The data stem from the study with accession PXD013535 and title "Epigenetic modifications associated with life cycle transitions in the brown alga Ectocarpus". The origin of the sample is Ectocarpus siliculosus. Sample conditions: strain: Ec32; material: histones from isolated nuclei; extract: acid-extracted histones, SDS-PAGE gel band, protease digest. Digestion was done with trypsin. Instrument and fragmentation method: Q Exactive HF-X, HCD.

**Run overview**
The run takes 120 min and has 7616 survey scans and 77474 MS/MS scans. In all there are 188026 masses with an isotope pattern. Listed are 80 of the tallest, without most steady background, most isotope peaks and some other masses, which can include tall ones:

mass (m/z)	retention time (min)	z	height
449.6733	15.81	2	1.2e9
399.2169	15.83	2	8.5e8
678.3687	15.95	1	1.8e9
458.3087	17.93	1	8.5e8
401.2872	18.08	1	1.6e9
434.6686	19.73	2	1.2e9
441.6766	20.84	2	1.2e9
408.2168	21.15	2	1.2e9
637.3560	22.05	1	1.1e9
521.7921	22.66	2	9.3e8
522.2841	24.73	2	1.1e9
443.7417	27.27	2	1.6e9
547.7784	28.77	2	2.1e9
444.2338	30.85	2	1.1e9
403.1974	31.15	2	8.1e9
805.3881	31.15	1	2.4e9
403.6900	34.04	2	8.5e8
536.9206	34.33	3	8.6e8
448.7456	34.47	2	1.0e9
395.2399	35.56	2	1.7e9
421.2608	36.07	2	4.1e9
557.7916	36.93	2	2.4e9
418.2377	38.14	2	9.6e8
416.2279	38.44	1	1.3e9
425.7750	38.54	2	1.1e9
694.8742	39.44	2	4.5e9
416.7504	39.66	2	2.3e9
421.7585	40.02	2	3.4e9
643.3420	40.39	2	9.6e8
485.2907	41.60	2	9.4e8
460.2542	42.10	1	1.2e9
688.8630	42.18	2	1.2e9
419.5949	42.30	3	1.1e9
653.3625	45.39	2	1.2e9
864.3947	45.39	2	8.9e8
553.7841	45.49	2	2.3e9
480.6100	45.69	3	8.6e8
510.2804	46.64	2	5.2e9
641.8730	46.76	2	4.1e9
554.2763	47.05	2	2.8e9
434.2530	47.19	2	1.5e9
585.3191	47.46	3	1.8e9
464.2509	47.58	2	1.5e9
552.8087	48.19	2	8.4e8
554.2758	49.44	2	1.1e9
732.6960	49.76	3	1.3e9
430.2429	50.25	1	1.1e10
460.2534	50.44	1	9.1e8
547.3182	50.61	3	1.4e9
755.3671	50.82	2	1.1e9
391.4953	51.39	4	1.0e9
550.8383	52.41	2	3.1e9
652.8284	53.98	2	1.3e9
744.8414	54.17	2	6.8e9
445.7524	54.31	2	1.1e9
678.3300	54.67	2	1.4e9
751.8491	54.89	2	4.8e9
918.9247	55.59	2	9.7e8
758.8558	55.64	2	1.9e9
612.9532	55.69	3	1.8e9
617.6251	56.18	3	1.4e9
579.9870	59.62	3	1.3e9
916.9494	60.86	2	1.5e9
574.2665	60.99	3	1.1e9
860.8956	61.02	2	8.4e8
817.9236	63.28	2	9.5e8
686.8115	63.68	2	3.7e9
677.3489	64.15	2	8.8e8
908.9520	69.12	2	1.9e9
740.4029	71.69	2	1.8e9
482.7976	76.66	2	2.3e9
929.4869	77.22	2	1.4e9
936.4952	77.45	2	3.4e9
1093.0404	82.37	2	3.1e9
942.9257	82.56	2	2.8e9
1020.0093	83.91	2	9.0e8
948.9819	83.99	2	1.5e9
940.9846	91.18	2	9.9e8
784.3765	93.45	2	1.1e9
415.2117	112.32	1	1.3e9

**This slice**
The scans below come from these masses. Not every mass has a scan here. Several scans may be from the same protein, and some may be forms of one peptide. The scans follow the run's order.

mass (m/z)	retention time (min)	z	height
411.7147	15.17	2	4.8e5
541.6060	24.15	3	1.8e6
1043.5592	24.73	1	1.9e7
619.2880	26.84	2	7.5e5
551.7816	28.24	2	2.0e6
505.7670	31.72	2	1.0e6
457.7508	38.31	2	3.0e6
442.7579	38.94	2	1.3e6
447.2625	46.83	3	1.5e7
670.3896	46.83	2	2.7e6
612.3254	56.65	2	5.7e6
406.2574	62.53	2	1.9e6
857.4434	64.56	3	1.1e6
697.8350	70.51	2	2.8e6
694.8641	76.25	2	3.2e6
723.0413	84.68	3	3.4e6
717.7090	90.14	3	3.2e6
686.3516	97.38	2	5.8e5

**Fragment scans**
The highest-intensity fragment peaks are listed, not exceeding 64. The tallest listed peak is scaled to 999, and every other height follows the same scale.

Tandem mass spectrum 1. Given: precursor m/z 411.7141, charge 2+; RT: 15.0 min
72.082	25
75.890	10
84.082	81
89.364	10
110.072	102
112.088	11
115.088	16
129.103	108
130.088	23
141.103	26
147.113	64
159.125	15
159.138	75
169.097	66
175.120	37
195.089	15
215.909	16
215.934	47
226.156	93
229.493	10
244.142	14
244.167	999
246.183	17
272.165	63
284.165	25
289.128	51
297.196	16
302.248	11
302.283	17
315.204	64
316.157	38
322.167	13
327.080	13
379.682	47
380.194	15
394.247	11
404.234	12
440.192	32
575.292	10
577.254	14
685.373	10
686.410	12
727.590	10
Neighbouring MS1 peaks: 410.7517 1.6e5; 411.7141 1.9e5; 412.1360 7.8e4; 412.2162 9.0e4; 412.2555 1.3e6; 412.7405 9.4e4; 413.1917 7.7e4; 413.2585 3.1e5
Peptide call: HGSSAHVK - moderate, 80%
From: Fibronectin type-III domain-containing protein (Esi_0092_0043, D7G8V8), if the peptide is right
What each peak is: 72.082 (imm V), 84.082 (imm K-NH3), 110.072 (imm H), 129.103 (y1-H2O+), 130.088 (y1-NH3+), 147.113 (y1+), 195.089 (b2+), 246.183 (y2+), 289.128 (b6++), 440.192 (b5+), 577.254 (b6+), 685.373 (y7+)

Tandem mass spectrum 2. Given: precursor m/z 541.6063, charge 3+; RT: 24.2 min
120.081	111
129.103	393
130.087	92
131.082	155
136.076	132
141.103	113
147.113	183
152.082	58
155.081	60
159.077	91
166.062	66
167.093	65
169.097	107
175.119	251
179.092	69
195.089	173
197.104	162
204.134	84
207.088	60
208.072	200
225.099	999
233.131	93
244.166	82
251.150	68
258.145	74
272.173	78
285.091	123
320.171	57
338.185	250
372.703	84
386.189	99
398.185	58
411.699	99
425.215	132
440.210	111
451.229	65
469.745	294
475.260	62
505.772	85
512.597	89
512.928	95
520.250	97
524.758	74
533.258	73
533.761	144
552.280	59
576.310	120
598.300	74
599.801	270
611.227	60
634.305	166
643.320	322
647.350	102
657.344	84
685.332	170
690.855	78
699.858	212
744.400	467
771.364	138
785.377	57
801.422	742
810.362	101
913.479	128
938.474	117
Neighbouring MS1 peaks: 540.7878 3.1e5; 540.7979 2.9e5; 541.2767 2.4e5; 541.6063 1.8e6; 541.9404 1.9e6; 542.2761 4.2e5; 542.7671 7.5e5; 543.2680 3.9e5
Peptide call: GTVKGETAGYDATPAGK - low, 45%
From: Fibronectin type-III domain-containing protein (Esi_0092_0043, D7G8V8), if the peptide is right
What each peak is: 129.103 (y1-H2O+), 130.087 (y1-NH3+), 131.082 (a2+), 136.076 (imm Y), 147.113 (y1+), 159.077 (b2+), 204.134 (y2+), 258.145 (b3+), 372.703 (b8++), 411.699 (y8++), 440.210 (y9++), 744.400 (b8+), 801.422 (b9+)

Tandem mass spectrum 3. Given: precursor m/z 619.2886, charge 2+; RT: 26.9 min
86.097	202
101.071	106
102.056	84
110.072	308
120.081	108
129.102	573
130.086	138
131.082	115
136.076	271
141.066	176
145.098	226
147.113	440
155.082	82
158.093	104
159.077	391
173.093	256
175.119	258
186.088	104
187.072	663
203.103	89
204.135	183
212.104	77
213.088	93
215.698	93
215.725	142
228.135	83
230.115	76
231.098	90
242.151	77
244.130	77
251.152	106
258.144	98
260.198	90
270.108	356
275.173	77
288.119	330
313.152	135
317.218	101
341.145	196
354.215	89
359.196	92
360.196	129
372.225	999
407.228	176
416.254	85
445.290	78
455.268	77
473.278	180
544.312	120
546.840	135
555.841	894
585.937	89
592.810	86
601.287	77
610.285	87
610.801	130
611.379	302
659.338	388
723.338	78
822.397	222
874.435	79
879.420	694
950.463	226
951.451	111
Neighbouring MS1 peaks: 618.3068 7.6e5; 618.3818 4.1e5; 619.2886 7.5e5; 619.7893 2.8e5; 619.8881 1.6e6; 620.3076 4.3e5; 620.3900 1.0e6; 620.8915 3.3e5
Peptide call: GETAGYDATPAGK - very high, 99%
From: Fibronectin type-III domain-containing protein (Esi_0092_0043, D7G8V8)
What each peak is: 102.056 (imm E), 129.102 (y1-H2O+), 130.086 (y1-NH3+), 136.076 (imm Y), 145.098 (internal-TA-CO), 147.113 (y1+), 155.082 (internal-TA-H2O), 159.077 (a2+), 173.093 (internal-TA), 187.072 (b2+), 203.103 (internal-ET-CO), 204.135 (y2+), 212.104 (internal-TAG-H2O), 213.088 (internal-ET-H2O), 230.115 (internal-TAG), 231.098 (internal-ET), 258.144 (y3-NH3+), 270.108 (b3-H2O+), 275.173 (y3+), 288.119 (b3+), 341.145 (b4-H2O+), 354.215 (y4-H2O+), 372.225 (y4+), 455.268 (y5-H2O+), 473.278 (y5+), 544.312 (y6+), 610.285 (prec-H2O++), 659.338 (y7+), 822.397 (y8+), 879.420 (y9+), 950.463 (y10+)

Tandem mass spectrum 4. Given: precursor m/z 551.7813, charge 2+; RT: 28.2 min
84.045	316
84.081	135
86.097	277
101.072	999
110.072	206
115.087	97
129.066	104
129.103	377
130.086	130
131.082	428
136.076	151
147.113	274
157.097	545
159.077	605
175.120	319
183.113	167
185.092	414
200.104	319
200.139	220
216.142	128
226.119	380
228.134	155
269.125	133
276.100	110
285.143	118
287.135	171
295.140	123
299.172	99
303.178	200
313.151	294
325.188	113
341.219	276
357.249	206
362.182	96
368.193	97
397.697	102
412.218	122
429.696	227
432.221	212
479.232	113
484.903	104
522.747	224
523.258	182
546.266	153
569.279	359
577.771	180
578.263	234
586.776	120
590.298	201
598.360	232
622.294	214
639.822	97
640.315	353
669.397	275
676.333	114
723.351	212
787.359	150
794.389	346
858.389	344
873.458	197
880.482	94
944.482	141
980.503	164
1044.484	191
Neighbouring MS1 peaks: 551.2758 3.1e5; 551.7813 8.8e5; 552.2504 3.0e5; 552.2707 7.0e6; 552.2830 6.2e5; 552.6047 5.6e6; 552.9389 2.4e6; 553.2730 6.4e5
Peptide call: SAAGM(ox)AGPSPLK - very high, 99%
From: Uncharacterized protein (Esi_0018_0041, D7FNH0)
What each peak is: 84.081 (imm K-NH3), 86.097 (imm L/I), 129.103 (y1-H2O+), 130.086 (y1-NH3+), 131.082 (a2+), 147.113 (y1+), 159.077 (b2+), 200.104 (internal-AAG), 226.119 (internal-AGP), 269.125 (b4-H2O+), 276.100 (internal-AGM(ox)), 287.135 (b4+), 357.249 (y3+), 598.360 (y6+), 669.397 (y7+), 873.458 (y9+), 944.482 (y10+)
Apparently also in the isolation window: SPQVAQSVAM(ox)AHEGAR [z=3] - 175.120 (y1+), 185.092 (b2+), 303.178 (y3+), 313.151 (b3+), 412.218 (b4+), 432.221 (y4+), 569.279 (y5+), 640.315 (y6+), 858.389 (y8+), 1044.484 (y10+)

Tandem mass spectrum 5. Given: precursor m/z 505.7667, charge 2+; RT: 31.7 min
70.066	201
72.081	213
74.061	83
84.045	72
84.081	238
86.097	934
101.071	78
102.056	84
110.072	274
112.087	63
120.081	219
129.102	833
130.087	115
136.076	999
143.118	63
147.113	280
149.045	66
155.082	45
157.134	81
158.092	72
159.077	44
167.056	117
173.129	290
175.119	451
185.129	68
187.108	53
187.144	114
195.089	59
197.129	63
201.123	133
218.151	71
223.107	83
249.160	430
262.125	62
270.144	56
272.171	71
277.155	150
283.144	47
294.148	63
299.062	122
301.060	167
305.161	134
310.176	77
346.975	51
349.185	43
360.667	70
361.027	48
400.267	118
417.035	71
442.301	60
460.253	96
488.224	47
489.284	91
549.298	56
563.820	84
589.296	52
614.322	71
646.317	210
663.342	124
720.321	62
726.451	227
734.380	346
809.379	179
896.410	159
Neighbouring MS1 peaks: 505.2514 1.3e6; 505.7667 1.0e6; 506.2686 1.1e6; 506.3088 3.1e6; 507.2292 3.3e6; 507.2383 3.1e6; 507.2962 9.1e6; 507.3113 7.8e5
Peptide call: YLANSISSR - very high, 99%
From: Fibronectin type-III domain-containing protein (Esi_0092_0043, D7G8V8)
What each peak is: 86.097 (imm L/I), 112.087 (imm R-NH3), 136.076 (imm Y), 158.092 (y1-NH3+), 175.119 (y1+), 249.160 (a2+), 277.155 (b2+), 349.185 (y3+), 549.298 (y5+), 646.317 (y6-NH3+), 663.342 (y6+), 734.380 (y7+)

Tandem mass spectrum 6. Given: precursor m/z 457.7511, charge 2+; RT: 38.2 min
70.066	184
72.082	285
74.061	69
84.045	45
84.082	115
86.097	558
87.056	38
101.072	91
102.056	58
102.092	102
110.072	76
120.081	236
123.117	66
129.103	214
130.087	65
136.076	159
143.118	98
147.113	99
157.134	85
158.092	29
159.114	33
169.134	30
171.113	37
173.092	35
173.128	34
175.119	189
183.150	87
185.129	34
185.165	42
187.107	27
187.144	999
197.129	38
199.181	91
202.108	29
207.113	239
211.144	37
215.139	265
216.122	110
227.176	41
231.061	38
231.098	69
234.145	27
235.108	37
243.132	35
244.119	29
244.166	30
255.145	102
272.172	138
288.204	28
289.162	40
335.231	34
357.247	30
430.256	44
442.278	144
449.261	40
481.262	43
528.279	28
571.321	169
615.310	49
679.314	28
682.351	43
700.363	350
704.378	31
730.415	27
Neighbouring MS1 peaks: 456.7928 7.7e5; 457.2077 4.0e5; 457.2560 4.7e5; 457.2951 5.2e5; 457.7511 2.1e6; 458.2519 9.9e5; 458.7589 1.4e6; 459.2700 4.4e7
Peptide call: TLEEGLPR - high, 90%
From: Uncharacterized protein (Esi_0018_0041, D7FNH0)
What each peak is: 70.066 (imm P), 74.061 (a1+), 84.045 (imm E-H2O), 86.097 (imm L/I), 102.056 (imm E), 143.118 (internal-GL-CO), 158.092 (y1-NH3+), 171.113 (internal-GL), 175.119 (y1+), 183.150 (internal-LP-CO), 187.144 (a2+), 197.129 (b2-H2O+), 211.144 (internal-LP), 215.139 (b2+), 243.132 (internal-LE), 255.145 (y2-NH3+), 272.172 (y2+), 442.278 (y4+), 571.321 (y5+), 682.351 (y6-H2O+), 700.363 (y6+)

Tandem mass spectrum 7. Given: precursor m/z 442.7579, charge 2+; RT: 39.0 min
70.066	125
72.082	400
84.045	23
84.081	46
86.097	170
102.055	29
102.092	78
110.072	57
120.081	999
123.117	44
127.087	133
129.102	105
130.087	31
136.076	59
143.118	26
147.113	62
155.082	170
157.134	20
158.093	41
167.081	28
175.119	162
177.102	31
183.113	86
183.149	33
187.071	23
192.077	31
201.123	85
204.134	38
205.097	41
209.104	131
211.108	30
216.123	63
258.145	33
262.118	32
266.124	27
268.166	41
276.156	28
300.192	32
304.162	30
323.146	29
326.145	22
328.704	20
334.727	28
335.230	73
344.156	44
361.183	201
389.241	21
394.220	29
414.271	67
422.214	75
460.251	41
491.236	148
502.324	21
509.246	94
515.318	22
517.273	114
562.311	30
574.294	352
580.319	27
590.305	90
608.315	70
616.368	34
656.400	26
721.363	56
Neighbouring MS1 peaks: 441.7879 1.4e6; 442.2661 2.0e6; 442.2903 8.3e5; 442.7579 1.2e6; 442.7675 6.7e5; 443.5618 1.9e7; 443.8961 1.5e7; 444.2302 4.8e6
Peptide call: EVGPLIEK - very high, 99%
From: TPR repeat-containing protein (Esi_0220_0020, D8LIM6)
What each peak is: 70.066 (imm P), 72.082 (imm V), 84.045 (imm E-H2O), 84.081 (imm K-NH3), 86.097 (imm L/I), 102.055 (a1+), 129.102 (y1-H2O+), 130.087 (y1-NH3+), 147.113 (y1+), 201.123 (a2+), 211.108 (b2-H2O+), 258.145 (a3+), 268.166 (internal-GPL), 276.156 (y2+), 300.192 (y5++), 328.704 (y6++), 389.241 (y3+), 502.324 (y4+), 656.400 (y6+)
Apparently also in the isolation window: AHGGVSVFGGVGER [z=3] - 175.119 (y1+), 209.104 (b2+), 266.124 (b3+), 304.162 (y2+), 323.146 (b4+), 361.183 (y3+), 422.214 (b5+), 460.251 (y4+), 509.246 (b6+), 517.273 (y5+), 574.294 (y6+), 608.315 (b7+), 721.363 (y7+)

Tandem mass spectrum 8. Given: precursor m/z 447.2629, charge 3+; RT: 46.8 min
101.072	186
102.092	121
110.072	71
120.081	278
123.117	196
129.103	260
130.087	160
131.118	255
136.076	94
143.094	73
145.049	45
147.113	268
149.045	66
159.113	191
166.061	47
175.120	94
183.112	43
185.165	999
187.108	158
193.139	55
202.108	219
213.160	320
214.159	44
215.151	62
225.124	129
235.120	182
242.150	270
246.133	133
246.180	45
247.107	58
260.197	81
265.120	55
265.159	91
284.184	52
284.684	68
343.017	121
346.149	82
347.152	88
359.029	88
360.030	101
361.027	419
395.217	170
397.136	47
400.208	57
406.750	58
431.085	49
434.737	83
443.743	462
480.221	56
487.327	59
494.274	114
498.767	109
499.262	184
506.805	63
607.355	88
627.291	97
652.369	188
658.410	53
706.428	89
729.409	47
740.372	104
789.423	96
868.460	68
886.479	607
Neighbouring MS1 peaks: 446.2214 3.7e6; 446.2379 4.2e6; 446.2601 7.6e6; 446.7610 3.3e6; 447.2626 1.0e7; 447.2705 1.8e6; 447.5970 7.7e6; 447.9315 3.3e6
Peptide call: IVLQPHSSAFLK - very high, 99%
From: Uncharacterized protein (Esi_0018_0041, D7FNH0)
What each peak is: 101.072 (imm Q), 110.072 (imm H), 120.081 (imm F), 129.103 (y1-H2O+), 130.087 (y1-NH3+), 147.113 (y1+), 185.165 (a2+), 213.160 (b2+), 235.120 (internal-PH), 242.150 (internal-LQ), 260.197 (y2+), 395.217 (y7++), 434.737 (y8-H2O++), 443.743 (y8++), 480.221 (internal-PHSSA), 498.767 (y9-H2O++), 499.262 (y9-NH3++), 627.291 (internal-PHSSAF), 652.369 (y6+), 789.423 (y7+), 886.479 (y8+)

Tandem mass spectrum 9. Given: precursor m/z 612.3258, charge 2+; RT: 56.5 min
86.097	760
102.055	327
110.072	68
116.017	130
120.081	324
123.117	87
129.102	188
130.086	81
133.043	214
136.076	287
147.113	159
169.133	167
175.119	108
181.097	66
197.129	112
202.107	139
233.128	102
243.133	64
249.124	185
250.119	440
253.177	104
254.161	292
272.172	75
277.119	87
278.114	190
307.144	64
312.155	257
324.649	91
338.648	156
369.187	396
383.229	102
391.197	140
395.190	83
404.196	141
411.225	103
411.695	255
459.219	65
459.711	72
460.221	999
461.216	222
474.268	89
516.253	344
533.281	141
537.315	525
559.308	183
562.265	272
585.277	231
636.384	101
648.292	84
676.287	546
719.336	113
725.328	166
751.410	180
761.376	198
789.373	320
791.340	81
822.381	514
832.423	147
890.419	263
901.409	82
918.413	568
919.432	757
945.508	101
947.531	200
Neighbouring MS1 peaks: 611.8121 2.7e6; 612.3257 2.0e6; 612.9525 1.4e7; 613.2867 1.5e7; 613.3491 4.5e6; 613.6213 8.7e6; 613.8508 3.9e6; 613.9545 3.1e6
Peptide call: FEPVDVPAPPR - high, 90%
From: Uncharacterized protein (Esi_0018_0041, D7FNH0)
What each peak is: 102.055 (imm E), 120.081 (imm F), 175.119 (y1+), 249.124 (a2+), 254.161 (y2-H2O+), 272.172 (y2+), 277.119 (b2+), 474.268 (y9++), 537.315 (y5+), 636.384 (y6+), 751.410 (y7+), 947.531 (y9+)
Apparently also in the isolation window: NYIIC(cam)PDSLK [z=2] - 147.113 (y1+), 278.114 (b2+), 391.197 (b3+), 559.308 (y5+), 719.336 (y6+), 832.423 (y7+), 945.508 (y8+)

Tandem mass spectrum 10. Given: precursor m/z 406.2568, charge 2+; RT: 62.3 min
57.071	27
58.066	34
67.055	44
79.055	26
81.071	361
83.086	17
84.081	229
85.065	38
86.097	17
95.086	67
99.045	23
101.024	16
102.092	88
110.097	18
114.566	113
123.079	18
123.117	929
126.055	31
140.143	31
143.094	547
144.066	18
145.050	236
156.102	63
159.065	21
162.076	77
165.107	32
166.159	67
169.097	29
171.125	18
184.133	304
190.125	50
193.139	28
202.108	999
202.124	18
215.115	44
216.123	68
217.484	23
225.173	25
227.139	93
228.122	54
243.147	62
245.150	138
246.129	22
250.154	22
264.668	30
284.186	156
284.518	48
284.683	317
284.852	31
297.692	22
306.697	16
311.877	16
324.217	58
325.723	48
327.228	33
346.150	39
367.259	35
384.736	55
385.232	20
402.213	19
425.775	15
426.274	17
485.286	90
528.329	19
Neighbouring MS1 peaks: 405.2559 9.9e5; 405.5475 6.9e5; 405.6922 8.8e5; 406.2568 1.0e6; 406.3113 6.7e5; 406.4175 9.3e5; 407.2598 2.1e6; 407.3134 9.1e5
Peptide call: no peptide assigned

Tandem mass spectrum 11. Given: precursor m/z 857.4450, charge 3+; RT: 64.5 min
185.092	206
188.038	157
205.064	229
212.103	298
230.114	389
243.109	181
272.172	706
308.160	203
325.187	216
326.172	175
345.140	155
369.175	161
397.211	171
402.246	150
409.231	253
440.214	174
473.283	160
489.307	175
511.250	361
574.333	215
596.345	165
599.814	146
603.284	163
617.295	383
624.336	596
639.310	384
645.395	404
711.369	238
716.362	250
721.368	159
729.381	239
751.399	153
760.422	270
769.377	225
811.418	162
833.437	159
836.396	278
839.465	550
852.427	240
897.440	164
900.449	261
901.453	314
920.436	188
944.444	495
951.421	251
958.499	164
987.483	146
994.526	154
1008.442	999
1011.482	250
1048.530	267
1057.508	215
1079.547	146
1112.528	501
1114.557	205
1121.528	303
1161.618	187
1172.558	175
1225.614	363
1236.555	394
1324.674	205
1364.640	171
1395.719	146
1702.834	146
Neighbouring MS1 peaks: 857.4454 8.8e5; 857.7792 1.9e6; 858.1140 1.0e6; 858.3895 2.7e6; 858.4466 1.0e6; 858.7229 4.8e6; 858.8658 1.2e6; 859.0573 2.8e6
Peptide call: QTIAGNALVGSYAVITNQGGM(ox)VHPR - very high, 99%
From: Eukaryotic translation initiation factor 6 (EIF6A, D8LER7)
What each peak is: 212.103 (b2-H2O+), 230.114 (b2+), 243.109 (internal-AGN), 272.172 (y2+), 325.187 (b3-H2O+), 326.172 (b3-NH3+), 397.211 (b4-NH3+), 409.231 (y3+), 639.310 (b7-NH3+), 769.377 (y7+), 833.437 (y8-CH4SO+), 897.440 (y8+), 901.453 (y17++), 994.526 (b11-H2O+), 1011.482 (y9+), 1048.530 (y10-CH4SO+), 1112.528 (y10+), 1114.557 (y22++), 1161.618 (y11-CH4SO+), 1225.614 (y11+), 1324.674 (y12+), 1395.719 (y13+), 1702.834 (y16+)

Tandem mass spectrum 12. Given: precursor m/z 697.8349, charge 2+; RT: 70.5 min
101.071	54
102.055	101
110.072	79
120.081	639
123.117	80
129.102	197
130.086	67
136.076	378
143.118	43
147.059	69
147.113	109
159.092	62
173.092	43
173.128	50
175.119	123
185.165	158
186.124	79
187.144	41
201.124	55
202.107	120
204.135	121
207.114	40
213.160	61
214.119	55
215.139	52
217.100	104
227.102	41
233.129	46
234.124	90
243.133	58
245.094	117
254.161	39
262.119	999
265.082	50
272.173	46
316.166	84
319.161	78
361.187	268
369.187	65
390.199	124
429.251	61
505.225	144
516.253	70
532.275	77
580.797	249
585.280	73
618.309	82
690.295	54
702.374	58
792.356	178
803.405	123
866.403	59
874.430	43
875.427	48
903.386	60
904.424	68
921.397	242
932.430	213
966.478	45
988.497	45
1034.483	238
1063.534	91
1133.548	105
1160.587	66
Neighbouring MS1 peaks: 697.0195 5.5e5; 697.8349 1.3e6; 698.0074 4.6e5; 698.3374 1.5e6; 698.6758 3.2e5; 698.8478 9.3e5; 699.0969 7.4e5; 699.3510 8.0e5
Peptide call: FNVLEC(pam)IDADGK - high, 90%
From: Uncharacterized protein (Esi_0018_0041, D7FNH0)
What each peak is: 102.055 (imm E), 120.081 (imm F), 129.102 (y1-H2O+), 130.086 (y1-NH3+), 147.113 (y1+), 185.165 (internal-VL-CO), 186.124 (y2-H2O+), 204.135 (y2+), 213.160 (internal-VL), 214.119 (internal-NV), 215.139 (internal-LE-CO), 234.124 (a2+), 243.133 (internal-LE), 245.094 (b2-NH3+), 262.119 (b2+), 319.161 (y3+), 361.187 (b3+), 390.199 (y4+), 505.225 (y5+), 516.253 (internal-VLEC(pam)), 618.309 (y6+), 792.356 (y7+), 903.386 (y8-H2O+), 921.397 (y8+), 1034.483 (y9+), 1133.548 (y10+)

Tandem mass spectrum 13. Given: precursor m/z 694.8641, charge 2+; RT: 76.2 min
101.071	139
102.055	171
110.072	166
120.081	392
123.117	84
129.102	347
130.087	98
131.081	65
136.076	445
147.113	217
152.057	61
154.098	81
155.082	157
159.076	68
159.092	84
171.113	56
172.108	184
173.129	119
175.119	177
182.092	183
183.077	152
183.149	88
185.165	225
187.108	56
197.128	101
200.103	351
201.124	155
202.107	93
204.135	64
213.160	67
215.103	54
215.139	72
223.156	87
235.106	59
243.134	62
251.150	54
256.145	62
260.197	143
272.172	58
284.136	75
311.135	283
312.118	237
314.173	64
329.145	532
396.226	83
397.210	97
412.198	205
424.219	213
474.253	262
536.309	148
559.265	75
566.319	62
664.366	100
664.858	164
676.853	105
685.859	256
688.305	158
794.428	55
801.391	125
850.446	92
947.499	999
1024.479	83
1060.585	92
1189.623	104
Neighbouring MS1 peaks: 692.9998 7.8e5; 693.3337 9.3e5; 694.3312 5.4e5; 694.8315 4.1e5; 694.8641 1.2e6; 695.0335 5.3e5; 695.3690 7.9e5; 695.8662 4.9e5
Peptide call: QAEIPWQFELK - very high, 99%
From: Uncharacterized protein (Esi_0018_0041, D7FNH0)
What each peak is: 101.071 (a1+), 102.055 (imm E), 120.081 (imm F), 129.102 (y1-H2O+), 130.087 (y1-NH3+), 147.113 (y1+), 159.092 (imm W), 172.108 (a2+), 182.092 (b2-H2O+), 183.077 (b2-NH3+), 200.103 (b2+), 215.139 (internal-EI-CO), 243.134 (internal-EI), 260.197 (y2+), 311.135 (b3-H2O+), 312.118 (b3-NH3+), 314.173 (internal-AEI), 329.145 (b3+), 412.198 (internal-PWQ), 424.219 (b4-H2O+), 474.253 (y7++), 536.309 (y4+), 559.265 (internal-PWQF), 664.366 (y5+), 685.859 (prec-H2O++), 688.305 (internal-PWQFE), 801.391 (internal-PWQFEL), 850.446 (y6+), 947.499 (y7+), 1060.585 (y8+), 1189.623 (y9+)

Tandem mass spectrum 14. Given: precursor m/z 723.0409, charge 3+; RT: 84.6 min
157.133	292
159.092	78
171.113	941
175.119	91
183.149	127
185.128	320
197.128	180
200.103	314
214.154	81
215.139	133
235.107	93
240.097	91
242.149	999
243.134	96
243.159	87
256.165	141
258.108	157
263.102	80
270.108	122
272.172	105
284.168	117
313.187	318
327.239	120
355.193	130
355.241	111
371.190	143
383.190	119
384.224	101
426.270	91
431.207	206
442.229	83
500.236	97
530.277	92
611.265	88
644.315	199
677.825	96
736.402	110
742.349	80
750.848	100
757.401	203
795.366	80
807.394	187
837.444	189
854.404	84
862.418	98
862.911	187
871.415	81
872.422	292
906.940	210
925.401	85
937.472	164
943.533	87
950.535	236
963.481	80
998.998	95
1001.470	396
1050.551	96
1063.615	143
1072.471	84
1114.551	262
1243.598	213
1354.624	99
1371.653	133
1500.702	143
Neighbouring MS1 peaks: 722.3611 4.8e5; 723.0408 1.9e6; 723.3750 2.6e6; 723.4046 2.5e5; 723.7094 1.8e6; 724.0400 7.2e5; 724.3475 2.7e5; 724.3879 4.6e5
Peptide call: AVALAQLEQEIEDLNVM(ox)HK - very high, 99%
From: Uncharacterized protein (Esi_0018_0041, D7FNH0)
What each peak is: 157.133 (internal-AL-CO), 171.113 (b2+), 185.128 (internal-AL), 200.103 (internal-AQ), 214.154 (a3+), 215.139 (internal-LE-CO), 240.097 (internal-EQ-H2O), 242.149 (b3+), 243.134 (internal-LE), 256.165 (internal-ALA), 258.108 (internal-EQ), 284.168 (y2+), 313.187 (internal-LAQ), 371.190 (internal-QLE), 384.224 (internal-ALAQ), 426.270 (b5+), 431.207 (y3+), 442.229 (internal-AQLE), 500.236 (internal-LEQE), 530.277 (y4+), 644.315 (y5+), 677.825 (y11-NH3++), 750.848 (y12++), 757.401 (y6+), 807.394 (y13++), 862.418 (y14-H2O++), 862.911 (y14-NH3++), 871.415 (y14++), 872.422 (y7+), 906.940 (y15++), 937.472 (y8-CH4SO+), 963.481 (y16++), 998.998 (y17++), 1001.470 (y8+), 1050.551 (y9-CH4SO+), 1114.551 (y9+), 1243.598 (y10+), 1354.624 (y11-NH3+), 1371.653 (y11+), 1500.702 (y12+)

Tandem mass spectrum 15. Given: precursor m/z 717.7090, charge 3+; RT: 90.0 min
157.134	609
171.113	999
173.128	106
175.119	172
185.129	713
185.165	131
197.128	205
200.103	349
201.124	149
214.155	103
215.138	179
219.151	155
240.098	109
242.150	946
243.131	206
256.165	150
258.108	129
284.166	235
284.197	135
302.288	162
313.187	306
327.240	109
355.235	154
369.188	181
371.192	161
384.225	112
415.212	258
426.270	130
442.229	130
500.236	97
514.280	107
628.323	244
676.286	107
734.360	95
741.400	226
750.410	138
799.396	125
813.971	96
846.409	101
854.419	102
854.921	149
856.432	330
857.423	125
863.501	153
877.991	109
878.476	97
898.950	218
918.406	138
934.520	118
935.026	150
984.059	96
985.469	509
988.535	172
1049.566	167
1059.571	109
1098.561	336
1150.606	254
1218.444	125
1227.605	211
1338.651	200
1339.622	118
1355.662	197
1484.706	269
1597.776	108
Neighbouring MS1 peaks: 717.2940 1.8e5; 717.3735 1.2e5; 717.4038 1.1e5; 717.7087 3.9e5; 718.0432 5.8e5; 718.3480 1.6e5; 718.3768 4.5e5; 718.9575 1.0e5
Relative to scan 14, the neutral mass is about 16.00 Da lighter. Recurring here: scan 14's b2+, b3+ and b5+. Shifted by that mass: that scan's y3+ to 415.212, y4+ to 514.280, y5+ to 628.323, y6+ to 741.400, y7+ to 856.432.
Peptide call: AVALAQLEQEIEDLNVMHK - very high, 99%
From: Uncharacterized protein (Esi_0018_0041, D7FNH0)
What each peak is: 157.134 (internal-AL-CO), 171.113 (b2+), 185.129 (internal-AL), 200.103 (internal-AQ), 214.155 (a3+), 215.138 (internal-LE-CO), 240.098 (internal-EQ-H2O), 242.150 (b3+), 243.131 (internal-LE), 256.165 (internal-ALA), 258.108 (internal-EQ), 284.197 (internal-VAL), 313.187 (internal-LAQ), 327.240 (a4+), 355.235 (b4+), 371.192 (internal-QLE), 384.225 (internal-ALAQ), 415.212 (y3+), 426.270 (b5+), 442.229 (internal-AQLE), 500.236 (internal-LEQE), 514.280 (y4+), 628.323 (y5+), 741.400 (y6+), 799.396 (y13++), 854.419 (y14-H2O++), 854.921 (y14-NH3++), 856.432 (y7+), 898.950 (y15++), 985.469 (y8+), 1098.561 (y9+), 1227.605 (y10+), 1355.662 (y11+), 1484.706 (y12+), 1597.776 (y13+)

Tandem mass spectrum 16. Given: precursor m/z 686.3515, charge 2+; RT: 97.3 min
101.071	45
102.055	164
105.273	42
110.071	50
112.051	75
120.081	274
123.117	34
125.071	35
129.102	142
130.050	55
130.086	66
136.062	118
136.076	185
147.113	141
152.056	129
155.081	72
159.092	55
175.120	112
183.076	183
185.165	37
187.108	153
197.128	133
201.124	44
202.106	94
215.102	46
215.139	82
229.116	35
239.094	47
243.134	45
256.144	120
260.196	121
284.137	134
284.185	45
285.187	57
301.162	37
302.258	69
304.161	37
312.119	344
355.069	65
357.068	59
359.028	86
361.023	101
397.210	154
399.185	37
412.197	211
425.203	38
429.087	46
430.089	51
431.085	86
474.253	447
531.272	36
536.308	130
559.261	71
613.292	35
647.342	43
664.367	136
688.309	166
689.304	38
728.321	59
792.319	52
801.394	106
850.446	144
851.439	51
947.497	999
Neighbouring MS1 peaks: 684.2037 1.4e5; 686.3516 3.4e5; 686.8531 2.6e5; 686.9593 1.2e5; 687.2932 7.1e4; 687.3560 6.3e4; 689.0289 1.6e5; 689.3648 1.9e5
Against scan 13, this peptide measures about 17.03 Da lighter. Shared peaks include that scan's y1+, y2+, y4+, y5+, y6+, y7+ and y7++. Moved by the same mass: that scan's b2+ to 183.076, b3+ to 312.119.
Peptide call: (pyro)-QAEIPWQFELK - very high, 99%
From: Uncharacterized protein (Esi_0018_0041, D7FNH0)
What each peak is: 101.071 (imm Q), 102.055 (imm E), 120.081 (imm F), 129.102 (y1-H2O+), 130.086 (y1-NH3+), 147.113 (y1+), 155.081 (a2+), 159.092 (imm W), 183.076 (b2+), 215.139 (internal-EI-CO), 243.134 (internal-EI), 256.144 (internal-PW-CO), 260.196 (y2+), 284.137 (internal-PW), 312.119 (b3+), 397.210 (a4+), 412.197 (internal-PWQ), 425.203 (b4+), 474.253 (y7++), 536.308 (y4+), 647.342 (y5-NH3+), 664.367 (y5+), 688.309 (internal-PWQFE), 801.394 (internal-PWQFEL), 850.446 (y6+), 947.497 (y7+)

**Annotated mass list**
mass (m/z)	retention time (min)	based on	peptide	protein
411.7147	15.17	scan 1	HGSSAHVK (uncertain)	Fibronectin type-III domain-containing protein (D7G8V8), if the peptide is right
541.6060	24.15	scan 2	GTVKGETAGYDATPAGK (only a guess)	Fibronectin type-III domain-containing protein (D7G8V8), if the peptide is right
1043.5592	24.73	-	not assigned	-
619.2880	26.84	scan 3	GETAGYDATPAGK	Fibronectin type-III domain-containing protein (D7G8V8)
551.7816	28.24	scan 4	SAAGM(ox)AGPSPLK	Uncharacterized protein (D7FNH0)
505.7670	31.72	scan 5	YLANSISSR	Fibronectin type-III domain-containing protein (D7G8V8)
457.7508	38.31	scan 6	TLEEGLPR	Uncharacterized protein (D7FNH0)
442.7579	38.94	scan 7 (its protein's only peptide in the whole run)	EVGPLIEK	TPR repeat-containing protein (D8LIM6) (rests on one peptide)
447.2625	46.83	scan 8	IVLQPHSSAFLK	Uncharacterized protein (D7FNH0)
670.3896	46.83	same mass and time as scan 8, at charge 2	IVLQPHSSAFLK	Uncharacterized protein (D7FNH0)
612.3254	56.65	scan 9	FEPVDVPAPPR	Uncharacterized protein (D7FNH0)
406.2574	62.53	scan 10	not assigned	-
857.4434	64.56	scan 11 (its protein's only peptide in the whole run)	QTIAGNALVGSYAVITNQGGM(ox)VHPR	EIF6A (rests on one peptide)
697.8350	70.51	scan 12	FNVLEC(pam)IDADGK	Uncharacterized protein (D7FNH0)
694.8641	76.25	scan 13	QAEIPWQFELK	Uncharacterized protein (D7FNH0)
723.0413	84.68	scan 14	AVALAQLEQEIEDLNVM(ox)HK	Uncharacterized protein (D7FNH0)
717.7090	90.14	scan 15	AVALAQLEQEIEDLNVMHK	Uncharacterized protein (D7FNH0)
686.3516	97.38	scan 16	(pyro)-QAEIPWQFELK	Uncharacterized protein (D7FNH0)

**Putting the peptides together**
- Scans 3 and 5: 2 peptides of Fibronectin type-III domain-containing protein (Esi_0092_0043, D7G8V8). These scans cover residues 25-37 and 206-214 of its 597 residues. Scans 1 and 2 may belong here too.
- Scans 4, 6, 8, 9, 12, 13, 14, 15 and 16: 7 peptides of Uncharacterized protein (Esi_0018_0041, D7FNH0). These scans cover residues 37-75, 125-135, 145-155, 215-226 and 261-272 of its 347 residues.